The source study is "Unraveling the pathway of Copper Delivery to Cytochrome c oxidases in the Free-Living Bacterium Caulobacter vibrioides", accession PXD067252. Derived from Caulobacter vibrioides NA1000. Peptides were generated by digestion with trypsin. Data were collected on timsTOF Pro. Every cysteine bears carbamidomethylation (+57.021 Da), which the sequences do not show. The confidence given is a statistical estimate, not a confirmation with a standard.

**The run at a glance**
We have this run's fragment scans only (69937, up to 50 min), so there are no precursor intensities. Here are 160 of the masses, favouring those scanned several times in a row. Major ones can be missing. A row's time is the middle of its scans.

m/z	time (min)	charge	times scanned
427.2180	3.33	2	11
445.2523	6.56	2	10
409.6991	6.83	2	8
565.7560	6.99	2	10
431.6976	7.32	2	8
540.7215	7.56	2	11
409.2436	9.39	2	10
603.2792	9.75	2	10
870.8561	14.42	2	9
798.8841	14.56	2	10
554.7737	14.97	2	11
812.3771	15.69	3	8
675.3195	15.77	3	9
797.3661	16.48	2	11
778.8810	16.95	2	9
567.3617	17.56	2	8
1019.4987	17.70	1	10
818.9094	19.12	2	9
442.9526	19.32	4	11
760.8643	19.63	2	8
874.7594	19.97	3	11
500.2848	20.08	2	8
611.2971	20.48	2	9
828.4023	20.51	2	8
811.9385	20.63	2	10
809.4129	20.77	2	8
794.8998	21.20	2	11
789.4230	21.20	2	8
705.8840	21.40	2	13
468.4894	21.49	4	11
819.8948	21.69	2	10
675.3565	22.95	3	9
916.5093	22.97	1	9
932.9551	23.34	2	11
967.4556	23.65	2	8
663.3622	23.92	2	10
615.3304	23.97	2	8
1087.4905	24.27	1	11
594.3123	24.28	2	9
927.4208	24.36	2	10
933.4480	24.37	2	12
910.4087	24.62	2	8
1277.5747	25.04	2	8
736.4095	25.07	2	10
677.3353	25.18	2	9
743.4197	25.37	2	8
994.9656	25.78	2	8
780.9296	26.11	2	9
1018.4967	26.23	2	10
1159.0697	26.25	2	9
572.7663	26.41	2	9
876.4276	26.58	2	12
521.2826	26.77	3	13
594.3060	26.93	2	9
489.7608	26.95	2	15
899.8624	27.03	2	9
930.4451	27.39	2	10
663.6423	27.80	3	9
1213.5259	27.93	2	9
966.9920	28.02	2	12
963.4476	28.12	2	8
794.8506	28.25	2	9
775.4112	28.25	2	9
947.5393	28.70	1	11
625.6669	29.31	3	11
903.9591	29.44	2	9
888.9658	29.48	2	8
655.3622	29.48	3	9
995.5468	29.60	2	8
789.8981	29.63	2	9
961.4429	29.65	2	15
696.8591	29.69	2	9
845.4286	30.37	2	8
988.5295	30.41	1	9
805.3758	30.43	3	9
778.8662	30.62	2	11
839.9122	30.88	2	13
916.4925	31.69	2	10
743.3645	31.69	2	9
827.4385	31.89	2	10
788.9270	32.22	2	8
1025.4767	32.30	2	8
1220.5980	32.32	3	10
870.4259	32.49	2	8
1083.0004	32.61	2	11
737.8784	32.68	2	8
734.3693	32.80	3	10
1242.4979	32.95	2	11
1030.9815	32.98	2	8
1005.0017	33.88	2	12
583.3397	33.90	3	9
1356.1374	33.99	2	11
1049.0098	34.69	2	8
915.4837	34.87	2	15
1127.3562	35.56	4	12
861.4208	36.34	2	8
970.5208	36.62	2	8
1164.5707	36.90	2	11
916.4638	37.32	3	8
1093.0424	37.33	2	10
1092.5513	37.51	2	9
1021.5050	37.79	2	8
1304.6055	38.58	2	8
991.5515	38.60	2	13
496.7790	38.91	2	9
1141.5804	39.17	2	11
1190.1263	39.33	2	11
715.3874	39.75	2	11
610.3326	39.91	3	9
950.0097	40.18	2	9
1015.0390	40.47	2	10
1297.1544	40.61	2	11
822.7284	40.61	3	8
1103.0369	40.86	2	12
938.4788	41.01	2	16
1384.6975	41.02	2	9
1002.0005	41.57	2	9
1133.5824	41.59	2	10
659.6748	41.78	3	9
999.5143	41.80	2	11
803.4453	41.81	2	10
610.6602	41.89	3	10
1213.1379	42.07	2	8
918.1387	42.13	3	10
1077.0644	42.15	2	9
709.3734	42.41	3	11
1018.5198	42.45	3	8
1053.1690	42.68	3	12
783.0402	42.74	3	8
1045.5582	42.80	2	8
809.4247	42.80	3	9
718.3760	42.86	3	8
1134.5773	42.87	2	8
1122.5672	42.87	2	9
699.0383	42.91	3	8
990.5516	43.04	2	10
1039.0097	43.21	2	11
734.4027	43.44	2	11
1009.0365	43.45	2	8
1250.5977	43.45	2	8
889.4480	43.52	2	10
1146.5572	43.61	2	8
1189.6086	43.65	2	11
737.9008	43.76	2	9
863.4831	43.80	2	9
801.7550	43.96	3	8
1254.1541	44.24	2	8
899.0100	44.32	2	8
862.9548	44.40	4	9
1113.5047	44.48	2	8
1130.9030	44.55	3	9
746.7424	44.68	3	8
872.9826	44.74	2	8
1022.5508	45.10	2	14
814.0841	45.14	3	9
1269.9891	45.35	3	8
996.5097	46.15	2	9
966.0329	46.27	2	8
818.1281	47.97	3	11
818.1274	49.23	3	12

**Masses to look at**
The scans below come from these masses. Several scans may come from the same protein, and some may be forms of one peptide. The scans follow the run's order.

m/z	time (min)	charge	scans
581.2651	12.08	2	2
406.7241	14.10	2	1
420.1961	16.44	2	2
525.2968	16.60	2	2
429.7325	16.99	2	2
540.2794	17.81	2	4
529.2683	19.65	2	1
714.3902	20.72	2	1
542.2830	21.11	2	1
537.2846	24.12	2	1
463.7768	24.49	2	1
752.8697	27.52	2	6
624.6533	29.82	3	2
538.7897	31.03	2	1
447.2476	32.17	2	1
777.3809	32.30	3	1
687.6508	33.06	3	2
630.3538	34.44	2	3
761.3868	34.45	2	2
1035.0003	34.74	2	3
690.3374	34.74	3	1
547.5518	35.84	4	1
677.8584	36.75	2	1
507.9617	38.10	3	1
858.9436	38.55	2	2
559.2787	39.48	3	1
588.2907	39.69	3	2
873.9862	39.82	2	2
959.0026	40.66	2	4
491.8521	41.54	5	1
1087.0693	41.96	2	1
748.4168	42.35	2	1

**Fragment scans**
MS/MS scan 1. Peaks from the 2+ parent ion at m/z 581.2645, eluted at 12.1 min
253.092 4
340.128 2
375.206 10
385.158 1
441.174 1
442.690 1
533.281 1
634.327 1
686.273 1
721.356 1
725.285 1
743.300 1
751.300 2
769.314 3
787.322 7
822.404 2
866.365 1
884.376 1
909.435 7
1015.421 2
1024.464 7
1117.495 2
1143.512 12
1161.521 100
Assigned peaks:
- 375.206: y3 +PMK
- 533.281: y5 +GT
- 634.327: y6 +T
- 721.356: y7 +S
- 822.404: y8 +T
- 909.435: y9 +S
- 1024.464: y10 +D
- 253.092: b2 +HD
- 340.128: b3 +S
- 441.174: b4 +T
- 686.273: b7 +STG
- 787.322: b8 +T
- 884.376: b9 +P
- 442.690: b9++
- 1015.421: b10 +M
- 769.314: b8-H2O
- 385.158: b8-H2O++
- 866.365: b9-H2O
- 1161.521: prec
Candidate: HDSTSTGTPMK
Assignment confidence: almost certain, 99%
Source protein: S-formylglutathione hydrolase (CCNA_02600, A0A0H3CB24)

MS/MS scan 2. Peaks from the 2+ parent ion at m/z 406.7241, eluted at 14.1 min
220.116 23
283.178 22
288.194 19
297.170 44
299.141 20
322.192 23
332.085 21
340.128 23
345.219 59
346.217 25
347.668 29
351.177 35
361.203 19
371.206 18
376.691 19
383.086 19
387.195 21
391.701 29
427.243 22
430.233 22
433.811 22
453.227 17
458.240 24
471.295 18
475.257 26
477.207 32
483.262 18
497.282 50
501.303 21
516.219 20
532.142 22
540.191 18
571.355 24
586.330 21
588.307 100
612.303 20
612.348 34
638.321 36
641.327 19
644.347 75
Assigned peaks:
- 497.282: y5
- 644.347: y6 +F
- 371.206: y7++ +P
- 458.240: b5
Candidate: APFAAAHK
Assignment confidence: highly likely, 90%
Source protein: TetR-family transcriptional regulator (CCNA_02578, A0A0H3C9G1)

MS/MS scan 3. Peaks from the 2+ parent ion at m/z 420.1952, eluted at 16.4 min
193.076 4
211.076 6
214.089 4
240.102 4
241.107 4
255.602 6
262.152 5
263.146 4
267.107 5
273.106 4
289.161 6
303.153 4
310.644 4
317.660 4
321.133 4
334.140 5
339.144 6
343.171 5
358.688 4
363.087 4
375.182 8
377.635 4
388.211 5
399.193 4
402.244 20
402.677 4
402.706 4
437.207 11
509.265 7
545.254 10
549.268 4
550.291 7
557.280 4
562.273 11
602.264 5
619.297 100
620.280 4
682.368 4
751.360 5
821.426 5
Assigned peaks:
- 289.161: y2 +NR
- 402.244: y3 +I
- 562.273: y4 +C
- 619.297: y5 +G
- 545.254: y4-NH3
- 602.264: y5-NH3
Candidate: GYGCINR
Assignment confidence: almost certain, 99%
Source protein: Myo-inositol catabolism protein IolD (iolD, A0A0H3C735)

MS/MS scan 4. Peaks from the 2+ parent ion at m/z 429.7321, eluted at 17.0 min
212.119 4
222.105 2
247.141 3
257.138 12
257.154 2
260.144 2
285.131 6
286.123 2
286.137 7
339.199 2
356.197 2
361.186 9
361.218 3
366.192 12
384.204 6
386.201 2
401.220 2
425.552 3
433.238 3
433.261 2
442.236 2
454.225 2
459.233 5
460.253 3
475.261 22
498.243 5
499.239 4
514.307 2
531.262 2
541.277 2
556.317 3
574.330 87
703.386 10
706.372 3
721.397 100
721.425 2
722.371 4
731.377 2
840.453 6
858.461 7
Assigned peaks:
- 361.218: y3 +VSR
- 475.261: y4 +N
- 574.330: y5 +V
- 721.397: y6 +F
- 285.131: b2 +HF
- 384.204: b3 +V
- 498.243: b4 +N
- 556.317: y5-H2O
- 703.386: y6-H2O
- 366.192: b3-H2O
- 257.138: a2
- 858.461: prec
- 247.141: int. FV
- 361.186: int. FVN
- 460.253: int. FVNV
Candidate: HFVNVSR
Assignment confidence: almost certain, 99%
Source protein: Arginine--tRNA ligase (argS, B8H4W0)

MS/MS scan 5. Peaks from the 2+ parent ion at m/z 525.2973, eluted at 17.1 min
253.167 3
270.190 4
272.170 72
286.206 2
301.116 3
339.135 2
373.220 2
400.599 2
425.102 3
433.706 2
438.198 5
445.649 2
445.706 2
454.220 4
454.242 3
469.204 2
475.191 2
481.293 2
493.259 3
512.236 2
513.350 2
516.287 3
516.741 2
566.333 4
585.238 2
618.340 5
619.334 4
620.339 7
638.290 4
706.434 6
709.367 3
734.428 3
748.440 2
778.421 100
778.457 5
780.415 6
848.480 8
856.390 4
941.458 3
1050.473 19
Assigned peaks:
- 272.170: y2 +PR
- 709.367: y6
- 780.415: y7 +A
- 270.190: b2 +IR
- 566.333: b5 +APQ
- 778.421: b7 +PD
- 253.167: b2-NH3
- 516.287: prec-H2O++
- 438.198: int. PQPD
Candidate: IRAPQPDPR
Assignment confidence: highly likely, 95%
Source protein: Myo-inositol catabolism protein IolD (iolD, A0A0H3C735)

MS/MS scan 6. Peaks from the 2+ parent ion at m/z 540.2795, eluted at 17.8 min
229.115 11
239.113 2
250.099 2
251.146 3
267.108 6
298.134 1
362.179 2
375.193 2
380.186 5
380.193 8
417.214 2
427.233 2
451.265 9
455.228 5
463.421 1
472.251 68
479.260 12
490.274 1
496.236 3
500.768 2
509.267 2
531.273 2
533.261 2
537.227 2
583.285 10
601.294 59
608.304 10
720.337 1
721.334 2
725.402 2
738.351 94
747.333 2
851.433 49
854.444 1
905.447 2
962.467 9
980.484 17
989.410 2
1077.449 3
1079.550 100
Assigned peaks:
- 375.193: y3 +AER
- 472.251: y4 +P
- 601.294: y5 +E
- 738.351: y6 +H
- 851.433: y7 +I
- 980.484: y8 +E
- 229.115: b2 +VE
- 479.260: b4 +IH
- 608.304: b5 +E
- 905.447: b8 +PAE
- 455.228: y4-NH3
- 583.285: y5-H2O
- 720.337: y6-H2O
- 721.334: y6-NH3
- 417.214: y7-H2O++
- 962.467: y8-H2O
- 451.265: a4
- 531.273: prec-H2O++
- 1079.550: prec
- 239.113: int. HE-CO
- 267.108: int. HE
- 362.179: int. EIH-H2O
- 380.193: int. EIH
Candidate: VEIHEPAER
Assignment confidence: almost certain, 99%
Source protein: Arginine--tRNA ligase (argS, B8H4W0)

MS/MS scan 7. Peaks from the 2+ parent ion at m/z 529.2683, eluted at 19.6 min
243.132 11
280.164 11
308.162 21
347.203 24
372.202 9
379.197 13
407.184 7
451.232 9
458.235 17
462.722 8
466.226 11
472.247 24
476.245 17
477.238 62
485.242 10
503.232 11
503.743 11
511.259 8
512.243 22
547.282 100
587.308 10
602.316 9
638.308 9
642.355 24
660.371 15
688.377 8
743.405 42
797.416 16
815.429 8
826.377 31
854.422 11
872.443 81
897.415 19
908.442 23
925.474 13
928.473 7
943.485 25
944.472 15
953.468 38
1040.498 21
Assigned peaks:
- 347.203: y3 +TAR
- 476.245: y4 +E
- 547.282: y5 +A
- 660.371: y6 +L
- 743.405: y7 +T[-18.0106]
- 372.202: y7++
- 872.443: y8 +E
- 943.485: y9 +A
- 472.247: y9++
- 511.259: b5
- 458.235: y4-H2O
- 642.355: y6-H2O
- 854.422: y8-H2O
- 925.474: y9-H2O
Candidate: NAET[-18.0106]LAETAR
Assignment confidence: highly likely, 90%
Source protein: Outer membrane efflux protein (CCNA_00849, A0A0H3C7Y7)

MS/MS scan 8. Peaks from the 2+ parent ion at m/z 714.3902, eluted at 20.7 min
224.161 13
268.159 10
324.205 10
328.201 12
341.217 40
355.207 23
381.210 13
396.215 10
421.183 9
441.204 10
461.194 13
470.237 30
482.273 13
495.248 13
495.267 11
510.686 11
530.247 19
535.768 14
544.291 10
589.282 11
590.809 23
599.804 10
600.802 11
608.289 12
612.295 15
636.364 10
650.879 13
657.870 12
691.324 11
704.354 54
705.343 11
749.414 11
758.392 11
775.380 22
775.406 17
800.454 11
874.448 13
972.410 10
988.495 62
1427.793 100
Assigned peaks:
- 355.207: y3 +AHK
- 470.237: y4 +D
- 704.354: y6 +PH
- 775.380: y7 +A
- 874.448: y8 +V
- 988.495: y9 +N
- 544.291: y10++ +V
- 341.217: b3 +LVQ
- 589.282: y5-H2O
- 535.768: y10-NH3++
- 599.804: y11-NH3++
- 636.364: b6-NH3
- 421.183: int. APHD
Candidate: LVQVNVAPHDAHK
Assignment confidence: almost certain, 99%
Source protein: Myo-inositol catabolism protein IolD (iolD, A0A0H3C735)

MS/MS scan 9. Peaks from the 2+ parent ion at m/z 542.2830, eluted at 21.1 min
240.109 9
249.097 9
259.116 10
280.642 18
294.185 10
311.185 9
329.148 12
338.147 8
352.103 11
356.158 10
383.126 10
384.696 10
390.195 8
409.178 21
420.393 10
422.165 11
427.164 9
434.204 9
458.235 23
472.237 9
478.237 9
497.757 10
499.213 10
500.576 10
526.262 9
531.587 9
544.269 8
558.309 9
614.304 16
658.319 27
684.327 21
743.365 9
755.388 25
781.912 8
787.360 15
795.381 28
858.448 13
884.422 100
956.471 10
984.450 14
Assigned peaks:
- 356.158: y3 +EHA
- 526.262: y5 +VA
- 787.360: y7 +NF
- 884.422: y8 +P
- 478.237: y9++ +A
- 558.309: b5
- 497.757: b9++
- 338.147: y3-H2O
- 409.178: y4-H2O
- 434.204: y8-NH3++
- 658.319: int. PNFVAE
Candidate: KAPNFVAEHA
Assignment confidence: almost certain, 99%
Source protein: Arginine--tRNA ligase (argS, B8H4W0)

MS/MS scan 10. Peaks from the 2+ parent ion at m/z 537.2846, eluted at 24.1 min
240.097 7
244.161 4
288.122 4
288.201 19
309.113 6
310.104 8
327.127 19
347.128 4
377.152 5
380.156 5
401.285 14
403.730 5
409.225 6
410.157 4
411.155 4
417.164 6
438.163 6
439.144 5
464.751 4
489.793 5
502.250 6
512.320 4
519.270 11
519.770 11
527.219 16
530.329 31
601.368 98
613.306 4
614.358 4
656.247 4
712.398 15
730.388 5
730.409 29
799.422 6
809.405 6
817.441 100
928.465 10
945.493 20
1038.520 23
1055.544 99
Assigned peaks:
- 288.201: y2 +LR
- 401.285: y3 +L
- 530.329: y4 +E
- 601.368: y5 +A
- 730.409: y6 +E
- 817.441: y7 +S
- 409.225: y7++
- 945.493: y8 +Q
- 512.320: y4-H2O
- 712.398: y6-H2O
- 799.422: y7-H2O
- 928.465: y8-NH3
- 240.097: b2-NH3
- 327.127: b3-NH3
- 656.247: b6-NH3
- 417.164: int. SEAE
Candidate: QQSEAELLR
Assignment confidence: almost certain, 99%
Source protein: TetR-family transcriptional regulator (CCNA_02578, A0A0H3C9G1)

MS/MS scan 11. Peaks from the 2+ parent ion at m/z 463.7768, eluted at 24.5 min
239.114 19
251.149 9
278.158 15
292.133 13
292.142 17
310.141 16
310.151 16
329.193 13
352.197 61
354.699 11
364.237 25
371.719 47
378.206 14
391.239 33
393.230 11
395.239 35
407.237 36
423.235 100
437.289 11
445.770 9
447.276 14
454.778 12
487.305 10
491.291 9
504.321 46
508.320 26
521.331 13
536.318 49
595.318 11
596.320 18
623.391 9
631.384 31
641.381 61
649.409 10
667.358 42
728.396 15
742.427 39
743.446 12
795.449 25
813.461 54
Assigned peaks:
- 278.158: y2 +MK
- 391.239: y3 +L
- 504.321: y4 +I
- 641.381: y5 +H
- 742.427: y6 +T
- 371.719: y6++
- 813.461: y7 +A
- 407.237: y7++
- 423.235: b4
- 536.318: b5 +I
- 649.409: b6 +L
- 795.449: y7-H2O
- 631.384: b6-H2O
- 395.239: a4
- 454.778: prec-H2O++
- 239.114: int. TH
- 251.149: int. HI
- 292.142: int. ATH-H2O
- 310.151: int. ATH
- 352.197: int. THI
- 364.237: int. HIL
Candidate: IATHILMK
Assignment confidence: almost certain, 99%
Source protein: Lrp-family transcriptional regulator (CCNA_00616, A0A0H3C676)

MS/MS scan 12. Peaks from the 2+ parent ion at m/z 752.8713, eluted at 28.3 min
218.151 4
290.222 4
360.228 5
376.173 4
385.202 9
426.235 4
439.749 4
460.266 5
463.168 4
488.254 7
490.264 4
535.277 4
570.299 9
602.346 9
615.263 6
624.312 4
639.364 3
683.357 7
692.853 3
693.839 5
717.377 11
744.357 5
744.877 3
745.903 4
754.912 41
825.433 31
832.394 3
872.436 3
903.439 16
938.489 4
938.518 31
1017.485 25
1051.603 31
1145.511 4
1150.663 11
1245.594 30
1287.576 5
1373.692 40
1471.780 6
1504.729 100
Assigned peaks: no ion series assigned
Candidate: no peptide assigned

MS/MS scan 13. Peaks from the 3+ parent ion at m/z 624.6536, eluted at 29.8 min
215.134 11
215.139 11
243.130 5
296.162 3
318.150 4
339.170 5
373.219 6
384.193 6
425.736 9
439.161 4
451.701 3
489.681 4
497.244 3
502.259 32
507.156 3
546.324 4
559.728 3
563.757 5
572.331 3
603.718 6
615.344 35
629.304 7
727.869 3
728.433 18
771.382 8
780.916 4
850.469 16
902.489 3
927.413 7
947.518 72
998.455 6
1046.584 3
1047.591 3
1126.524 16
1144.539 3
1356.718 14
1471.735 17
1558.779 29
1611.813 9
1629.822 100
Assigned peaks:
- 373.219: y3 +TPR
- 502.259: y4 +E
- 615.344: y5 +L
- 728.433: y6 +L
- 1356.718: y12
- 1471.735: y13 +D
- 1558.779: y14 +S
- 1629.822: y15 +A
- 243.130: b2 +EI
- 629.304: b12++
- 727.869: y13-NH3++
- 771.382: y14-NH3++
- 1611.813: y15-H2O
- 296.162: b3-H2O
- 927.413: b9-H2O
- 998.455: b10-H2O
- 1126.524: b11-H2O
- 563.757: b11-H2O++
- 215.139: a2
Candidate: EIASDDRTGAQLLETPR
Assignment confidence: almost certain, 99%
Source protein: Arginine--tRNA ligase (argS, B8H4W0)

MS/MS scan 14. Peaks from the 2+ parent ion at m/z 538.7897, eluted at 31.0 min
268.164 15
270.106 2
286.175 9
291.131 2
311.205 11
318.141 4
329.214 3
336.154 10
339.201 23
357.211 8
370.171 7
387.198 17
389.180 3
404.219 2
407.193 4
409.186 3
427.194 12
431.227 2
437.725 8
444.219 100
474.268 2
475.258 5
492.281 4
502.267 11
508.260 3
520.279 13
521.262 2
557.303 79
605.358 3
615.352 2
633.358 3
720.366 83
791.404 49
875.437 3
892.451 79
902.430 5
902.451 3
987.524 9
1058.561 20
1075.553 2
Assigned peaks:
- 387.198: y3 +PDR
- 444.219: y4 +G
- 557.303: y5 +L
- 720.366: y6 +Y
- 791.404: y7 +A
- 892.451: y8 +T
- 286.175: b3 +ALT
- 357.211: b4 +A
- 520.279: b5 +Y
- 633.358: b6 +L
- 370.171: y3-NH3
- 427.194: y4-NH3
- 437.725: y8-H2O++
- 987.524: y9-H2O
- 268.164: b3-H2O
- 339.201: b4-H2O
- 502.267: b5-H2O
- 615.352: b6-H2O
- 492.281: a5
- 270.106: int. GPD
- 336.154: int. TAY
- 431.227: int. YLGP
Candidate: ALTAYLGPDR
Assignment confidence: almost certain, 99%
Source protein: S-formylglutathione hydrolase (CCNA_02600, A0A0H3CB24)

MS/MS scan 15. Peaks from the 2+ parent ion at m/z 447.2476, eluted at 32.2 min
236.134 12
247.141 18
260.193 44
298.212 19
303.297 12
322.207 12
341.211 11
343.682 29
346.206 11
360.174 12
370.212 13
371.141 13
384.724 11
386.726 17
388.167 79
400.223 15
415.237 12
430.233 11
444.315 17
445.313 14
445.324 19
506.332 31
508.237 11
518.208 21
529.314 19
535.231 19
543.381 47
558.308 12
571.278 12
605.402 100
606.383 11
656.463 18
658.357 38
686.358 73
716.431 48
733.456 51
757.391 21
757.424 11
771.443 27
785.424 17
Assigned peaks:
- 260.193: y2 +LK
- 506.332: y4 +FV
- 605.402: y5 +V
- 733.456: y6 +Q
- 388.167: b3 +CQV
- 535.231: b4 +F
- 716.431: y6-NH3
- 371.141: b3-NH3
- 518.208: b4-NH3
- 360.174: a3
- 247.141: int. VF
Candidate: CQVFVLK
Assignment confidence: almost certain, 99%
Source protein: Replication-associated recombination protein A (CCNA_01342, A0A0H3C719)
Probable co-eluting peptide: TRKGGGEIVALLK [z=3] - y4 444.315, y5 543.381, y6 656.463, b7 686.358

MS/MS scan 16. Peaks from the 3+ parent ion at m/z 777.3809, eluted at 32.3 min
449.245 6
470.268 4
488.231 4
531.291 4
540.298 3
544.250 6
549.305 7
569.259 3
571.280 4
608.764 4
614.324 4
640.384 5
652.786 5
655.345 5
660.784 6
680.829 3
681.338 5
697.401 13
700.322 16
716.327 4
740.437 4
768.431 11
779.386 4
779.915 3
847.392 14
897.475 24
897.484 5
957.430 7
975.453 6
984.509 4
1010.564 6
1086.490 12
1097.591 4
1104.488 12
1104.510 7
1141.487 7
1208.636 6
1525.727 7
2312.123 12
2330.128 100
Assigned peaks:
- 571.280: y5
- 700.322: y6 +E
- 847.392: y7 +F
- 975.453: y8 +Q
- 488.231: y8++
- 1104.488: y9 +E
- 660.784: y11++ +SE
- 470.268: b4
- 640.384: b6 +GL
- 697.401: b7 +G
- 768.431: b8 +A
- 897.475: b9 +E
- 449.245: b9++
- 1010.564: b10 +L
- 1097.591: b11 +S
- 549.305: b11++
- 957.430: y8-H2O
- 1086.490: y9-H2O
- 608.764: y10-NH3++
- 540.298: b11-H2O++
- 1208.636: b12-H2O
- 740.437: a8
- 2330.128: prec
Candidate: LREAGLGAELSEEQFEDTAHK
Assignment confidence: almost certain, 99%
Source protein: Arginine--tRNA ligase (argS, B8H4W0)

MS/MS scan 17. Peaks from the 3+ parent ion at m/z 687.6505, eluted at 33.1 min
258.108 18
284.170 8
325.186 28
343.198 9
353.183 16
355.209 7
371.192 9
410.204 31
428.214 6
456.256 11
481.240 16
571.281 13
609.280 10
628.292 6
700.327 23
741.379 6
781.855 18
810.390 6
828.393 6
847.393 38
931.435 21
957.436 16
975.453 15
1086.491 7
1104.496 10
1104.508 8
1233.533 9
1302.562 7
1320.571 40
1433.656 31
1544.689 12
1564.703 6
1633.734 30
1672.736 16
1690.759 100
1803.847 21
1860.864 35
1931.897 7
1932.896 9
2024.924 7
Compared with scan 16, the neutral mass is about 269.19 Da lighter. Recurring here: scan 16's y5, y6, y7, y8 and y9. Shifted by that mass: that scan's b6 to 371.192 (b4 here), b7 to 428.214 (b5 here), b9 to 628.292 (b7 here), b10 to 741.379 (b8 here).
Assigned peaks:
- 284.170: y2 +HK
- 355.209: y3 +A
- 456.256: y4 +T
- 571.281: y5 +D
- 700.327: y6 +E
- 847.393: y7 +F
- 975.453: y8 +Q
- 1104.496: y9 +E
- 1233.533: y10 +E
- 1320.571: y11 +S
- 1433.656: y12 +L
- 781.855: y13++ +E
- 1633.734: y14 +A
- 1690.759: y15 +G
- 1803.847: y16 +L
- 1860.864: y17 +G
- 1931.897: y18 +A
- 258.108: b3 +EAG
- 371.192: b4 +L
- 428.214: b5 +G
- 628.292: b7 +AE
- 741.379: b8 +L
- 1086.491: b11 +SEE
- 1302.562: y11-H2O
- 1544.689: y13-H2O
- 1672.736: y15-H2O
- 353.183: b4-H2O
- 410.204: b5-H2O
- 481.240: b6-H2O
- 810.390: b9-H2O
- 343.198: a4
- 1932.896: y18 isotope
Candidate: EAGLGAELSEEQFEDTAHK
Assignment confidence: almost certain, 99%
Source protein: Arginine--tRNA ligase (argS, B8H4W0)

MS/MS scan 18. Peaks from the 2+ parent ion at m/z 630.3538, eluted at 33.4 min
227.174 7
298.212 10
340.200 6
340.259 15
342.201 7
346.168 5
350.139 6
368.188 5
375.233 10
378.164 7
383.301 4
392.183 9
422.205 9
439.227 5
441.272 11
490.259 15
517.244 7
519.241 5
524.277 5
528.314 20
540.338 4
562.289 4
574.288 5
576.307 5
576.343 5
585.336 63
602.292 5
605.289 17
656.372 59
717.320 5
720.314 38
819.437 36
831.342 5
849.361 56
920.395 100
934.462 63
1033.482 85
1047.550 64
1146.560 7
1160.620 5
Assigned peaks:
- 528.314: y5
- 585.336: y6 +G
- 656.372: y7 +A
- 819.437: y8 +Y
- 934.462: y9 +D
- 1047.550: y10 +I
- 524.277: y10++
- 441.272: b4
- 227.174: int. LI
- 342.201: int. LID
- 392.183: int. IDY
Candidate: VLIDYAGPNVAK
Assignment confidence: almost certain, 99%
Source protein: Arginine--tRNA ligase (argS, B8H4W0)

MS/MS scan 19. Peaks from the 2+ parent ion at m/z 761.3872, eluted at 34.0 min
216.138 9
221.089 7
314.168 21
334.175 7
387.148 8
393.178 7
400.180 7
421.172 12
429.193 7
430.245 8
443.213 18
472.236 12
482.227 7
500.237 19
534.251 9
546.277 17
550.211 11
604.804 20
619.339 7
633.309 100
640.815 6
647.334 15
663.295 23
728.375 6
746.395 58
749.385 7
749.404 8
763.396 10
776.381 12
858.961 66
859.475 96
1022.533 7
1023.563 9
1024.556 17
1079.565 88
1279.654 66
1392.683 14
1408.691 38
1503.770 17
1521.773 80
Assigned peaks:
- 546.277: y4
- 633.309: y5 +S
- 746.395: y6 +L
- 859.475: y7 +L
- 430.245: y7++
- 1022.533: y8 +Y
- 1079.565: y9 +G
- 604.804: y10++ +E
- 1279.654: y11 +A
- 1408.691: y12 +E
- 314.168: b3 +LEA
- 443.213: b4 +E
- 500.237: b5 +G
- 663.295: b6 +Y
- 776.381: b7 +L
- 728.375: y6-H2O
- 482.227: b5-H2O
- 472.236: a5
- 1521.773: prec
- 221.089: int. GY
- 334.175: int. GYL
- 387.148: int. EAEG
- 421.172: int. AEGY
Candidate: LEAEGYLLSYHAR
Assignment confidence: almost certain, 99%
Source protein: Lrp-family transcriptional regulator (CCNA_00616, A0A0H3C676)

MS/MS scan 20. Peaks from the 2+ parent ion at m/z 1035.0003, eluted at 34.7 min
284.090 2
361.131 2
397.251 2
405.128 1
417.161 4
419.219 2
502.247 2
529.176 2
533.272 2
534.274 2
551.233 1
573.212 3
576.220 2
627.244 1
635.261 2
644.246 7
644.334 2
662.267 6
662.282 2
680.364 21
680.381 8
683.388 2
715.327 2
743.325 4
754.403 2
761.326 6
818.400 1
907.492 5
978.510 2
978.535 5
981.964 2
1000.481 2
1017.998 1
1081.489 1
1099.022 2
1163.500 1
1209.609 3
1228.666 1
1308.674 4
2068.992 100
Assigned peaks:
- 397.251: y3 +LHK
- 680.381: y6 +PGE
- 907.492: y9 +GGL
- 978.535: y10 +A
- 1209.609: y12 +CA
- 1308.674: y13 +V
- 361.131: b4
- 662.267: b7 +DSV
- 761.326: b8 +V
- 644.246: b7-H2O
- 743.325: b8-H2O
- 2068.992: prec
- 417.161: int. DDSV
Candidate: ASSDDSVVVCAAGGLPGELHK
Assignment confidence: highly likely, 90%
Source protein: Myo-inositol catabolism protein IolD (iolD, A0A0H3C735)

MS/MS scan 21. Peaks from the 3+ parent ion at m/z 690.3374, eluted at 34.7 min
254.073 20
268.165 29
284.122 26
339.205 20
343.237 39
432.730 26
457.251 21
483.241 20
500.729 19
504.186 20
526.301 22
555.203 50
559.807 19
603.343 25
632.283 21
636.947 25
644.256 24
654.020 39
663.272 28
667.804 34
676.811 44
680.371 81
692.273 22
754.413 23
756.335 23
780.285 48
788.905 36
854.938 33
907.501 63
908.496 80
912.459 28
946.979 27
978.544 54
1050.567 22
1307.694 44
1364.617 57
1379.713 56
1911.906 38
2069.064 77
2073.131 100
Same neutral mass as scan 20, at another charge and at about the same time. The peaks in common include that scan's y6, y9 and y10.
Assigned peaks:
- 526.301: y4
- 680.371: y6 +PG
- 907.501: y9 +GGL
- 978.544: y10 +A
- 854.938: y17++
- 912.459: y18++ +D
- 788.905: y16-NH3++
- 946.979: y19-H2O++
- 644.256: b7-H2O
- 268.165: int. GLP
- 284.122: int. PGE
Candidate: ASSDDSVVVCAAGGLPGELHK
Assignment confidence: highly likely, 90%
Source protein: Myo-inositol catabolism protein IolD (iolD, A0A0H3C735)

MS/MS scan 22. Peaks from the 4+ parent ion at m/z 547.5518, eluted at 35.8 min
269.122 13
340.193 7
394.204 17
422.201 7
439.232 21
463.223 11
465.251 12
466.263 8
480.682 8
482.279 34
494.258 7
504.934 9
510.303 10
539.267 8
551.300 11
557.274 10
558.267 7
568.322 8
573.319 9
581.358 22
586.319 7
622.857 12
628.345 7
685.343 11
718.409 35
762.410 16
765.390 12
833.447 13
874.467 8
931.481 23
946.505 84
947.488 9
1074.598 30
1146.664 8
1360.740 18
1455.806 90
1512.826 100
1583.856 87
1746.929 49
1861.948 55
Against scan 18, this peptide measures about 927.49 Da heavier. Shifted by that mass: scan 18's y5 to 1455.806 (y13 here), y6 to 1512.826 (y14 here), y7 to 1583.856 (y15 here), y8 to 1746.929 (y16 here), y9 to 1861.948 (y17 here).
Assigned peaks:
- 482.279: y4
- 581.358: y5 +V
- 718.409: y6 +H
- 946.505: y8 +PM
- 1074.598: y9 +K
- 573.319: y10++ +A
- 622.857: y11++ +V
- 1455.806: y13 +PN
- 1512.826: y14 +G
- 1583.856: y15 +A
- 1746.929: y16 +Y
- 1861.948: y17 +D
- 931.481: y17++
- 465.251: y4-NH3
- 586.319: b5-H2O
- 269.122: int. GPN
- 494.258: int. KPMH
- 510.303: int. PNVAK
Candidate: VLIDYAGPNVAKPMHVGHLR
Assignment confidence: almost certain, 99%
Source protein: Arginine--tRNA ligase (argS, B8H4W0)

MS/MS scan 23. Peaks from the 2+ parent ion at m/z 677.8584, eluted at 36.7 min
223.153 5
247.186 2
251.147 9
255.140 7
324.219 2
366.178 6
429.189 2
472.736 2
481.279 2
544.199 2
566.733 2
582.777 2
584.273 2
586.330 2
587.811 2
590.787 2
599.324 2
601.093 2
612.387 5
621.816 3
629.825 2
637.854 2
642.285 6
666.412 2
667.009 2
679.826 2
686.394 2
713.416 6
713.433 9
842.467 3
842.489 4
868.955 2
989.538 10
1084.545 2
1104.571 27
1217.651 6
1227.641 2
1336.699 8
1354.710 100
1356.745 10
Assigned peaks:
- 989.538: y8
- 1104.571: y9 +D
- 251.147: b2 +LH
- 366.178: b3 +D
- 223.153: a2
- 1354.710: prec
Candidate: LHDLIEMAREK
Assignment confidence: about even, 60%
Source protein: Arginine--tRNA ligase (argS, B8H4W0), if the peptide is right

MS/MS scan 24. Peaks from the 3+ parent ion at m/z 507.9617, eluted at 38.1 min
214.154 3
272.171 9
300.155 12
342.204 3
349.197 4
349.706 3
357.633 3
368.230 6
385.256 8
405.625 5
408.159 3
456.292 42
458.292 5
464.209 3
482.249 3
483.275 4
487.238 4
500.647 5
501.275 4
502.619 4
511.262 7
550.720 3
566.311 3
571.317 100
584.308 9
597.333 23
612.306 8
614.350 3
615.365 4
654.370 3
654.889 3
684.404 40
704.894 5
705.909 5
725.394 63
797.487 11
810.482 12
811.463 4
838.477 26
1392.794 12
Assigned peaks:
- 272.171: y2 +PR
- 385.256: y3 +L
- 456.292: y4 +A
- 571.317: y5 +D
- 684.404: y6 +L
- 797.487: y7 +I
- 654.370: y11++
- 704.894: y12++ +T
- 597.333: b5
- 725.394: b6 +Q
- 838.477: b7 +I
- 368.230: y3-NH3
- 810.482: a7
- 300.155: int. LDA
- 342.204: int. ILD
- 511.262: int. RPEQ
Candidate: ITRPEQILDALPR
Assignment confidence: almost certain, 99%
Source protein: Myo-inositol catabolism protein IolD (iolD, A0A0H3C735)

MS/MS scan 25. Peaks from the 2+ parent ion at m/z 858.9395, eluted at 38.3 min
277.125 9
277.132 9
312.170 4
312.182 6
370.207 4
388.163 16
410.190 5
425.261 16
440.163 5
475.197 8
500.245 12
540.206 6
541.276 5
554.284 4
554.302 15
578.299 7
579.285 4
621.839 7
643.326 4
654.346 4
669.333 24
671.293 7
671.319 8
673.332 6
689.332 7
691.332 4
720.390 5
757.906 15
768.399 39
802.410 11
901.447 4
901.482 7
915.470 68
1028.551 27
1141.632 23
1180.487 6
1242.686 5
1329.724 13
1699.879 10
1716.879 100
Assigned peaks:
- 312.182: y2 +HR
- 425.261: y3 +I
- 554.302: y4 +E
- 669.333: y5 +D
- 768.399: y6 +V
- 915.470: y7 +F
- 1028.551: y8 +L
- 1141.632: y9 +L
- 1242.686: y10 +T
- 621.839: y10++
- 1329.724: y11 +S
- 757.906: y13++ +GQ
- 388.163: b4
- 475.197: b5 +S
- 689.332: b7 +TL
- 802.410: b8 +L
- 720.390: y12-H2O++
- 671.319: b7-H2O
- 1716.879: prec
Candidate: MAGQSTLLFVDEIHR
Assignment confidence: almost certain, 99%
Source protein: Replication-associated recombination protein A (CCNA_01342, A0A0H3C719)

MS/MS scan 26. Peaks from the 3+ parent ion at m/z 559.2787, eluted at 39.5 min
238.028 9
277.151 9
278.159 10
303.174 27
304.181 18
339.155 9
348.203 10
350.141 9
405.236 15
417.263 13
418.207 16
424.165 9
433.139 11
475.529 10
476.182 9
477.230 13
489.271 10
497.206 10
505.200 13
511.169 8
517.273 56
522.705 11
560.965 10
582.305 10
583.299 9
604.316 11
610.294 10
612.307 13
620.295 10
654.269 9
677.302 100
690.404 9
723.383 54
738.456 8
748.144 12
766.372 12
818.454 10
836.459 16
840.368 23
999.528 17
Assigned peaks:
- 303.174: y2 +QR
- 418.207: y3 +D
- 517.273: y4 +V
- 677.302: y5 +C
- 339.155: y5++
- 840.368: y6 +Y
- 477.230: y7++ +L
- 497.206: b4
- 610.294: b5 +L
- 723.383: b6 +I
- 836.459: b7 +L
- 999.528: b8 +Y
- 818.454: b7-H2O
- 582.305: a5
- 348.203: int. PHL
Candidate: FDPHLILYCVDQR
Assignment confidence: almost certain, 99%
Source protein: Arginine--tRNA ligase (argS, B8H4W0)

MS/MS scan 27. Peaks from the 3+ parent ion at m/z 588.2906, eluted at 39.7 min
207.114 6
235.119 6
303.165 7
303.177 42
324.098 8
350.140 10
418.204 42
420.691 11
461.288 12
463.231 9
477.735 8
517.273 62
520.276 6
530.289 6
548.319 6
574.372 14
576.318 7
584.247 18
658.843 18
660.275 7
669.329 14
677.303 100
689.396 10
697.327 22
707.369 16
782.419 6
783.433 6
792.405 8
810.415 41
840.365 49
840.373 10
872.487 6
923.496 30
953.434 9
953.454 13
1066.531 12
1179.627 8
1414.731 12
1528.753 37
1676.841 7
Compared with scan 26, this peptide measures about 87.04 Da heavier. Recurring here: that scan's y2, y3, y4, y5 and y6. Shifted by that mass: scan 26's b4 to 584.247 (b5 here), b5 to 697.327 (b6 here), b6 to 810.415 (b7 here), b7 to 923.496 (b8 here).
Assigned peaks:
- 303.177: y2 +QR
- 418.204: y3 +D
- 517.273: y4 +V
- 677.303: y5 +C
- 840.365: y6 +Y
- 420.691: y6++
- 953.454: y7 +L
- 1066.531: y8 +I
- 1179.627: y9 +L
- 658.843: y10++ +H
- 707.369: y11++ +P
- 1528.753: y12 +D
- 584.247: b5
- 697.327: b6 +L
- 810.415: b7 +I
- 923.496: b8 +L
- 660.275: y5-NH3
- 792.405: b7-H2O
- 207.114: a2
- 782.419: a7
- 235.119: int. PH
- 324.098: int. YC
- 461.288: int. PHLI
- 463.231: int. DPHL
- 574.372: int. PHLIL
Candidate: SFDPHLILYCVDQR
Assignment confidence: almost certain, 99%
Source protein: Arginine--tRNA ligase (argS, B8H4W0)

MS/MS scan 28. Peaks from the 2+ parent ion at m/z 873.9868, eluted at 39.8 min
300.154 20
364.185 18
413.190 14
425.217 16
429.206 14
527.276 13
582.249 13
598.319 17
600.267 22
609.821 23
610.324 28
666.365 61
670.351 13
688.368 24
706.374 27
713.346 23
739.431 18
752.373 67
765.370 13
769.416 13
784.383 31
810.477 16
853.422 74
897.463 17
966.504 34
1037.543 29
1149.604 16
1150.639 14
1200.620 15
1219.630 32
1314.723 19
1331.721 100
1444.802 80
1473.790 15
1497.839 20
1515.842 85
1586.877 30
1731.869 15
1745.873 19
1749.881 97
Assigned peaks:
- 364.185: b3 +SLY
- 706.374: b7
- 609.821: b12++
- 1331.721: b13 +L
- 666.365: b13++
- 1444.802: b14 +I
- 1515.842: b15 +A
- 1586.877: b16 +A
- 688.368: b7-H2O
- 1200.620: b12-H2O
- 1497.839: b15-H2O
- 610.324: b12++ isotope
Candidate: SLYAGTIKPSEALIAAAA
Assignment confidence: highly likely, 90%
Source protein: 1-(5-phosphoribosyl)-5-[(5-phosphoribosylamino)methylideneamino] imidazole-4-carboxamide isomerase (hisA, Q9A230)

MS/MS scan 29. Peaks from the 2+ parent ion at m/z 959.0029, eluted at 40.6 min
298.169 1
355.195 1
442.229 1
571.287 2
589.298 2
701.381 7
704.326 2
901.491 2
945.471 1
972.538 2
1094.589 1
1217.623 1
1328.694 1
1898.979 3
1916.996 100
Assigned peaks:
- 701.381: y7
- 901.491: y9 +SL
- 972.538: y10 +A
- 355.195: b4
- 442.229: b5 +S
- 589.298: b6 +F
- 571.287: b6-H2O
Candidate: TPVGSFNGALASLPASELGK selected as M+1
Assignment confidence: highly likely, 90%
Source protein: Acetyl-CoA acetyltransferase (CCNA_00544, A0A0H3C5Q0)

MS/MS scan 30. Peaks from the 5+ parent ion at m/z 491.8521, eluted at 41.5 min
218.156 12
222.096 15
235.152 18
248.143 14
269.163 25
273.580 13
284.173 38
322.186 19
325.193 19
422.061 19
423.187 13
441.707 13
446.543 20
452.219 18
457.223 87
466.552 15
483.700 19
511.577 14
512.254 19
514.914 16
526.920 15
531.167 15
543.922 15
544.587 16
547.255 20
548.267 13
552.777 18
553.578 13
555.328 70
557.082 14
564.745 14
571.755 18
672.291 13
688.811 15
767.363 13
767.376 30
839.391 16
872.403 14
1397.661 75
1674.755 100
Assigned peaks:
- 284.173: y2 +HK
- 555.328: y5 +SAL
- 325.193: b3 +RPA
- 1397.661: b11
- 466.552: b11+++
- 1674.755: b13 +YN
- 269.163: y5-H2O++
- 322.186: int. ALH
Candidate: RPAYDKDREEHYNLISALHK
Assignment confidence: highly likely, 90%
Source protein: Replication-associated recombination protein A (CCNA_01342, A0A0H3C719)

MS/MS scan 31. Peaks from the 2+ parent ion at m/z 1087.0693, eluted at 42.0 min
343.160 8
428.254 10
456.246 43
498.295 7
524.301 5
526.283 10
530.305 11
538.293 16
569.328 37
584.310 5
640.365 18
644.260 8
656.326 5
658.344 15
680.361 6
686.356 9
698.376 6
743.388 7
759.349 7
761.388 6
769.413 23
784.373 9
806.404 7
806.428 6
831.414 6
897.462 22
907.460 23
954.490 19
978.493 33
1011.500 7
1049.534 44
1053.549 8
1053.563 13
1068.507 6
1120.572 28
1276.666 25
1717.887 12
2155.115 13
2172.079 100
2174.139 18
Assigned peaks:
- 530.305: y5
- 806.404: y7 +FE
- 907.460: y8 +T
- 978.493: y9 +A
- 1049.534: y10 +A
- 1120.572: y11 +A
- 1276.666: y13 +GV
- 1717.887: y17
- 343.160: b4
- 456.246: b5 +L
- 569.328: b6 +I
- 640.365: b7 +A
- 769.413: b8 +E
- 897.462: b9 +Q
- 954.490: b10 +G
- 1053.563: b11 +V
Candidate: AAAELIAEQGVAAATFENIGAR
Assignment confidence: almost certain, 99%
Source protein: TetR-family transcriptional regulator (CCNA_02578, A0A0H3C9G1)

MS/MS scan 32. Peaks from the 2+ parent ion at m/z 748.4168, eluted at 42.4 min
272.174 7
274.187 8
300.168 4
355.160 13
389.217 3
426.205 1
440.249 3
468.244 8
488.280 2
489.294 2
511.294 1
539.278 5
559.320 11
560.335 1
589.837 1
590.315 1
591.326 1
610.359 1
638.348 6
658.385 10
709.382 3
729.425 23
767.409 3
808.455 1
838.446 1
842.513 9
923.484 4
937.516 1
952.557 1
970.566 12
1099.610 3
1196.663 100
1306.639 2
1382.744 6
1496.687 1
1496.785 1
Assigned peaks:
- 274.187: y2 +VR
- 389.217: y3 +D
- 488.280: y4 +V
- 559.320: y5 +A
- 658.385: y6 +V
- 729.425: y7 +A
- 842.513: y8 +I
- 970.566: y9 +Q
- 1099.610: y10 +E
- 1196.663: y11 +P
- 1382.744: y12 +W
- 300.168: b2 +LW
- 767.409: b6
- 838.446: b7 +A
- 937.516: b8 +V
- 952.557: y9-H2O
- 272.174: a2
- 355.160: int. PEQ
- 468.244: int. PEQI
- 539.278: int. PEQIA
- 638.348: int. PEQIAV
Candidate: LWPEQIAVAVDVR
Assignment confidence: almost certain, 99%
Source protein: 1-(5-phosphoribosyl)-5-[(5-phosphoribosylamino)methylideneamino] imidazole-4-carboxamide isomerase (hisA, Q9A230)

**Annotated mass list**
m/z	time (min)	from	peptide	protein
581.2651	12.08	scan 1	HDSTSTGTPMK	S-formylglutathione hydrolase (A0A0H3CB24)
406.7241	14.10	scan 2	APFAAAHK	TetR-family transcriptional regulator (A0A0H3C9G1)
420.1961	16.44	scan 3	GYGCINR	iolD
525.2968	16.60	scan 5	IRAPQPDPR	iolD
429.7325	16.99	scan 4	HFVNVSR	argS
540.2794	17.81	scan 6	VEIHEPAER	argS
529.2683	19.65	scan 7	NAET[-18.0106]LAETAR	Outer membrane efflux protein (A0A0H3C7Y7)
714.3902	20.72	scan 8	LVQVNVAPHDAHK	iolD
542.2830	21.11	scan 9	KAPNFVAEHA	argS
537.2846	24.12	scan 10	QQSEAELLR	TetR-family transcriptional regulator (A0A0H3C9G1)
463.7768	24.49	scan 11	IATHILMK	Lrp-family transcriptional regulator (A0A0H3C676)
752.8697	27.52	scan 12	unknown	-
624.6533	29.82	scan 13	EIASDDRTGAQLLETPR	argS
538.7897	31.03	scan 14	ALTAYLGPDR	S-formylglutathione hydrolase (A0A0H3CB24)
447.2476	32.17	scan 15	CQVFVLK	Replication-associated recombination protein A (A0A0H3C719)
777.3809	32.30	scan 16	LREAGLGAELSEEQFEDTAHK	argS
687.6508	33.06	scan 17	EAGLGAELSEEQFEDTAHK	argS
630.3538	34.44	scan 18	VLIDYAGPNVAK	argS
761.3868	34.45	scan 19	LEAEGYLLSYHAR	Lrp-family transcriptional regulator (A0A0H3C676)
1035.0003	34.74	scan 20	ASSDDSVVVCAAGGLPGELHK	iolD
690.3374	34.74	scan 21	ASSDDSVVVCAAGGLPGELHK	iolD
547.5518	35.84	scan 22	VLIDYAGPNVAKPMHVGHLR	argS
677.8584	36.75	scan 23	LHDLIEMAREK (uncertain)	argS, if the peptide is right
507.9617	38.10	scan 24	ITRPEQILDALPR	iolD
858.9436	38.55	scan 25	MAGQSTLLFVDEIHR	Replication-associated recombination protein A (A0A0H3C719)
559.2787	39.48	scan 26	FDPHLILYCVDQR	argS
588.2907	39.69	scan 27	SFDPHLILYCVDQR	argS
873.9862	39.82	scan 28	SLYAGTIKPSEALIAAAA	hisA
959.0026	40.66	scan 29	TPVGSFNGALASLPASELGK selected as M+1	Acetyl-CoA acetyltransferase (A0A0H3C5Q0)
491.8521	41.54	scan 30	RPAYDKDREEHYNLISALHK	Replication-associated recombination protein A (A0A0H3C719)
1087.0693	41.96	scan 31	AAAELIAEQGVAAATFENIGAR	TetR-family transcriptional regulator (A0A0H3C9G1)
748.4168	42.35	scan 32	LWPEQIAVAVDVR	hisA

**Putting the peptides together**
- Scans 1 and 14: 2 peptides of S-formylglutathione hydrolase (CCNA_02600, A0A0H3CB24). These scans cover residues 21-31 and 184-193 of its 277 residues.
- Scans 2, 10 and 31: 3 peptides of TetR-family transcriptional regulator (CCNA_02578, A0A0H3C9G1). These scans cover residues 18-48 and 132-139 of its 214 residues.
- Scans 3, 5, 8, 20, 21 and 24: 5 peptides of Myo-inositol catabolism protein IolD (iolD, A0A0H3C735). These scans cover residues 156-168, 209-217, 324-336, 405-425 and 498-504 of its 614 residues.
- Scans 4, 6, 9, 13, 16, 17, 18, 22, 26 and 27: 10 peptides of Arginine--tRNA ligase (argS, B8H4W0). These scans cover residues 98-114, 116-135, 257-263, 351-364, 428-448, 509-517 and 537-546 of its 600 residues. Scan 23 may belong here too.
- Scans 11 and 19: 2 peptides of Lrp-family transcriptional regulator (CCNA_00616, A0A0H3C676). These scans cover residues 42-54 and 134-141 of its 151 residues.
- Scans 15, 25 and 30: 3 peptides of Replication-associated recombination protein A (CCNA_01342, A0A0H3C719). These scans cover residues 105-119, 159-165 and 237-256 of its 433 residues.
- Scans 28 and 32: 2 peptides of 1-(5-phosphoribosyl)-5-[(5-phosphoribosylamino)methylideneamino] imidazole-4-carboxamide isomerase (hisA, Q9A230). These scans cover residues 119-131 and 224-241 of its 241 residues.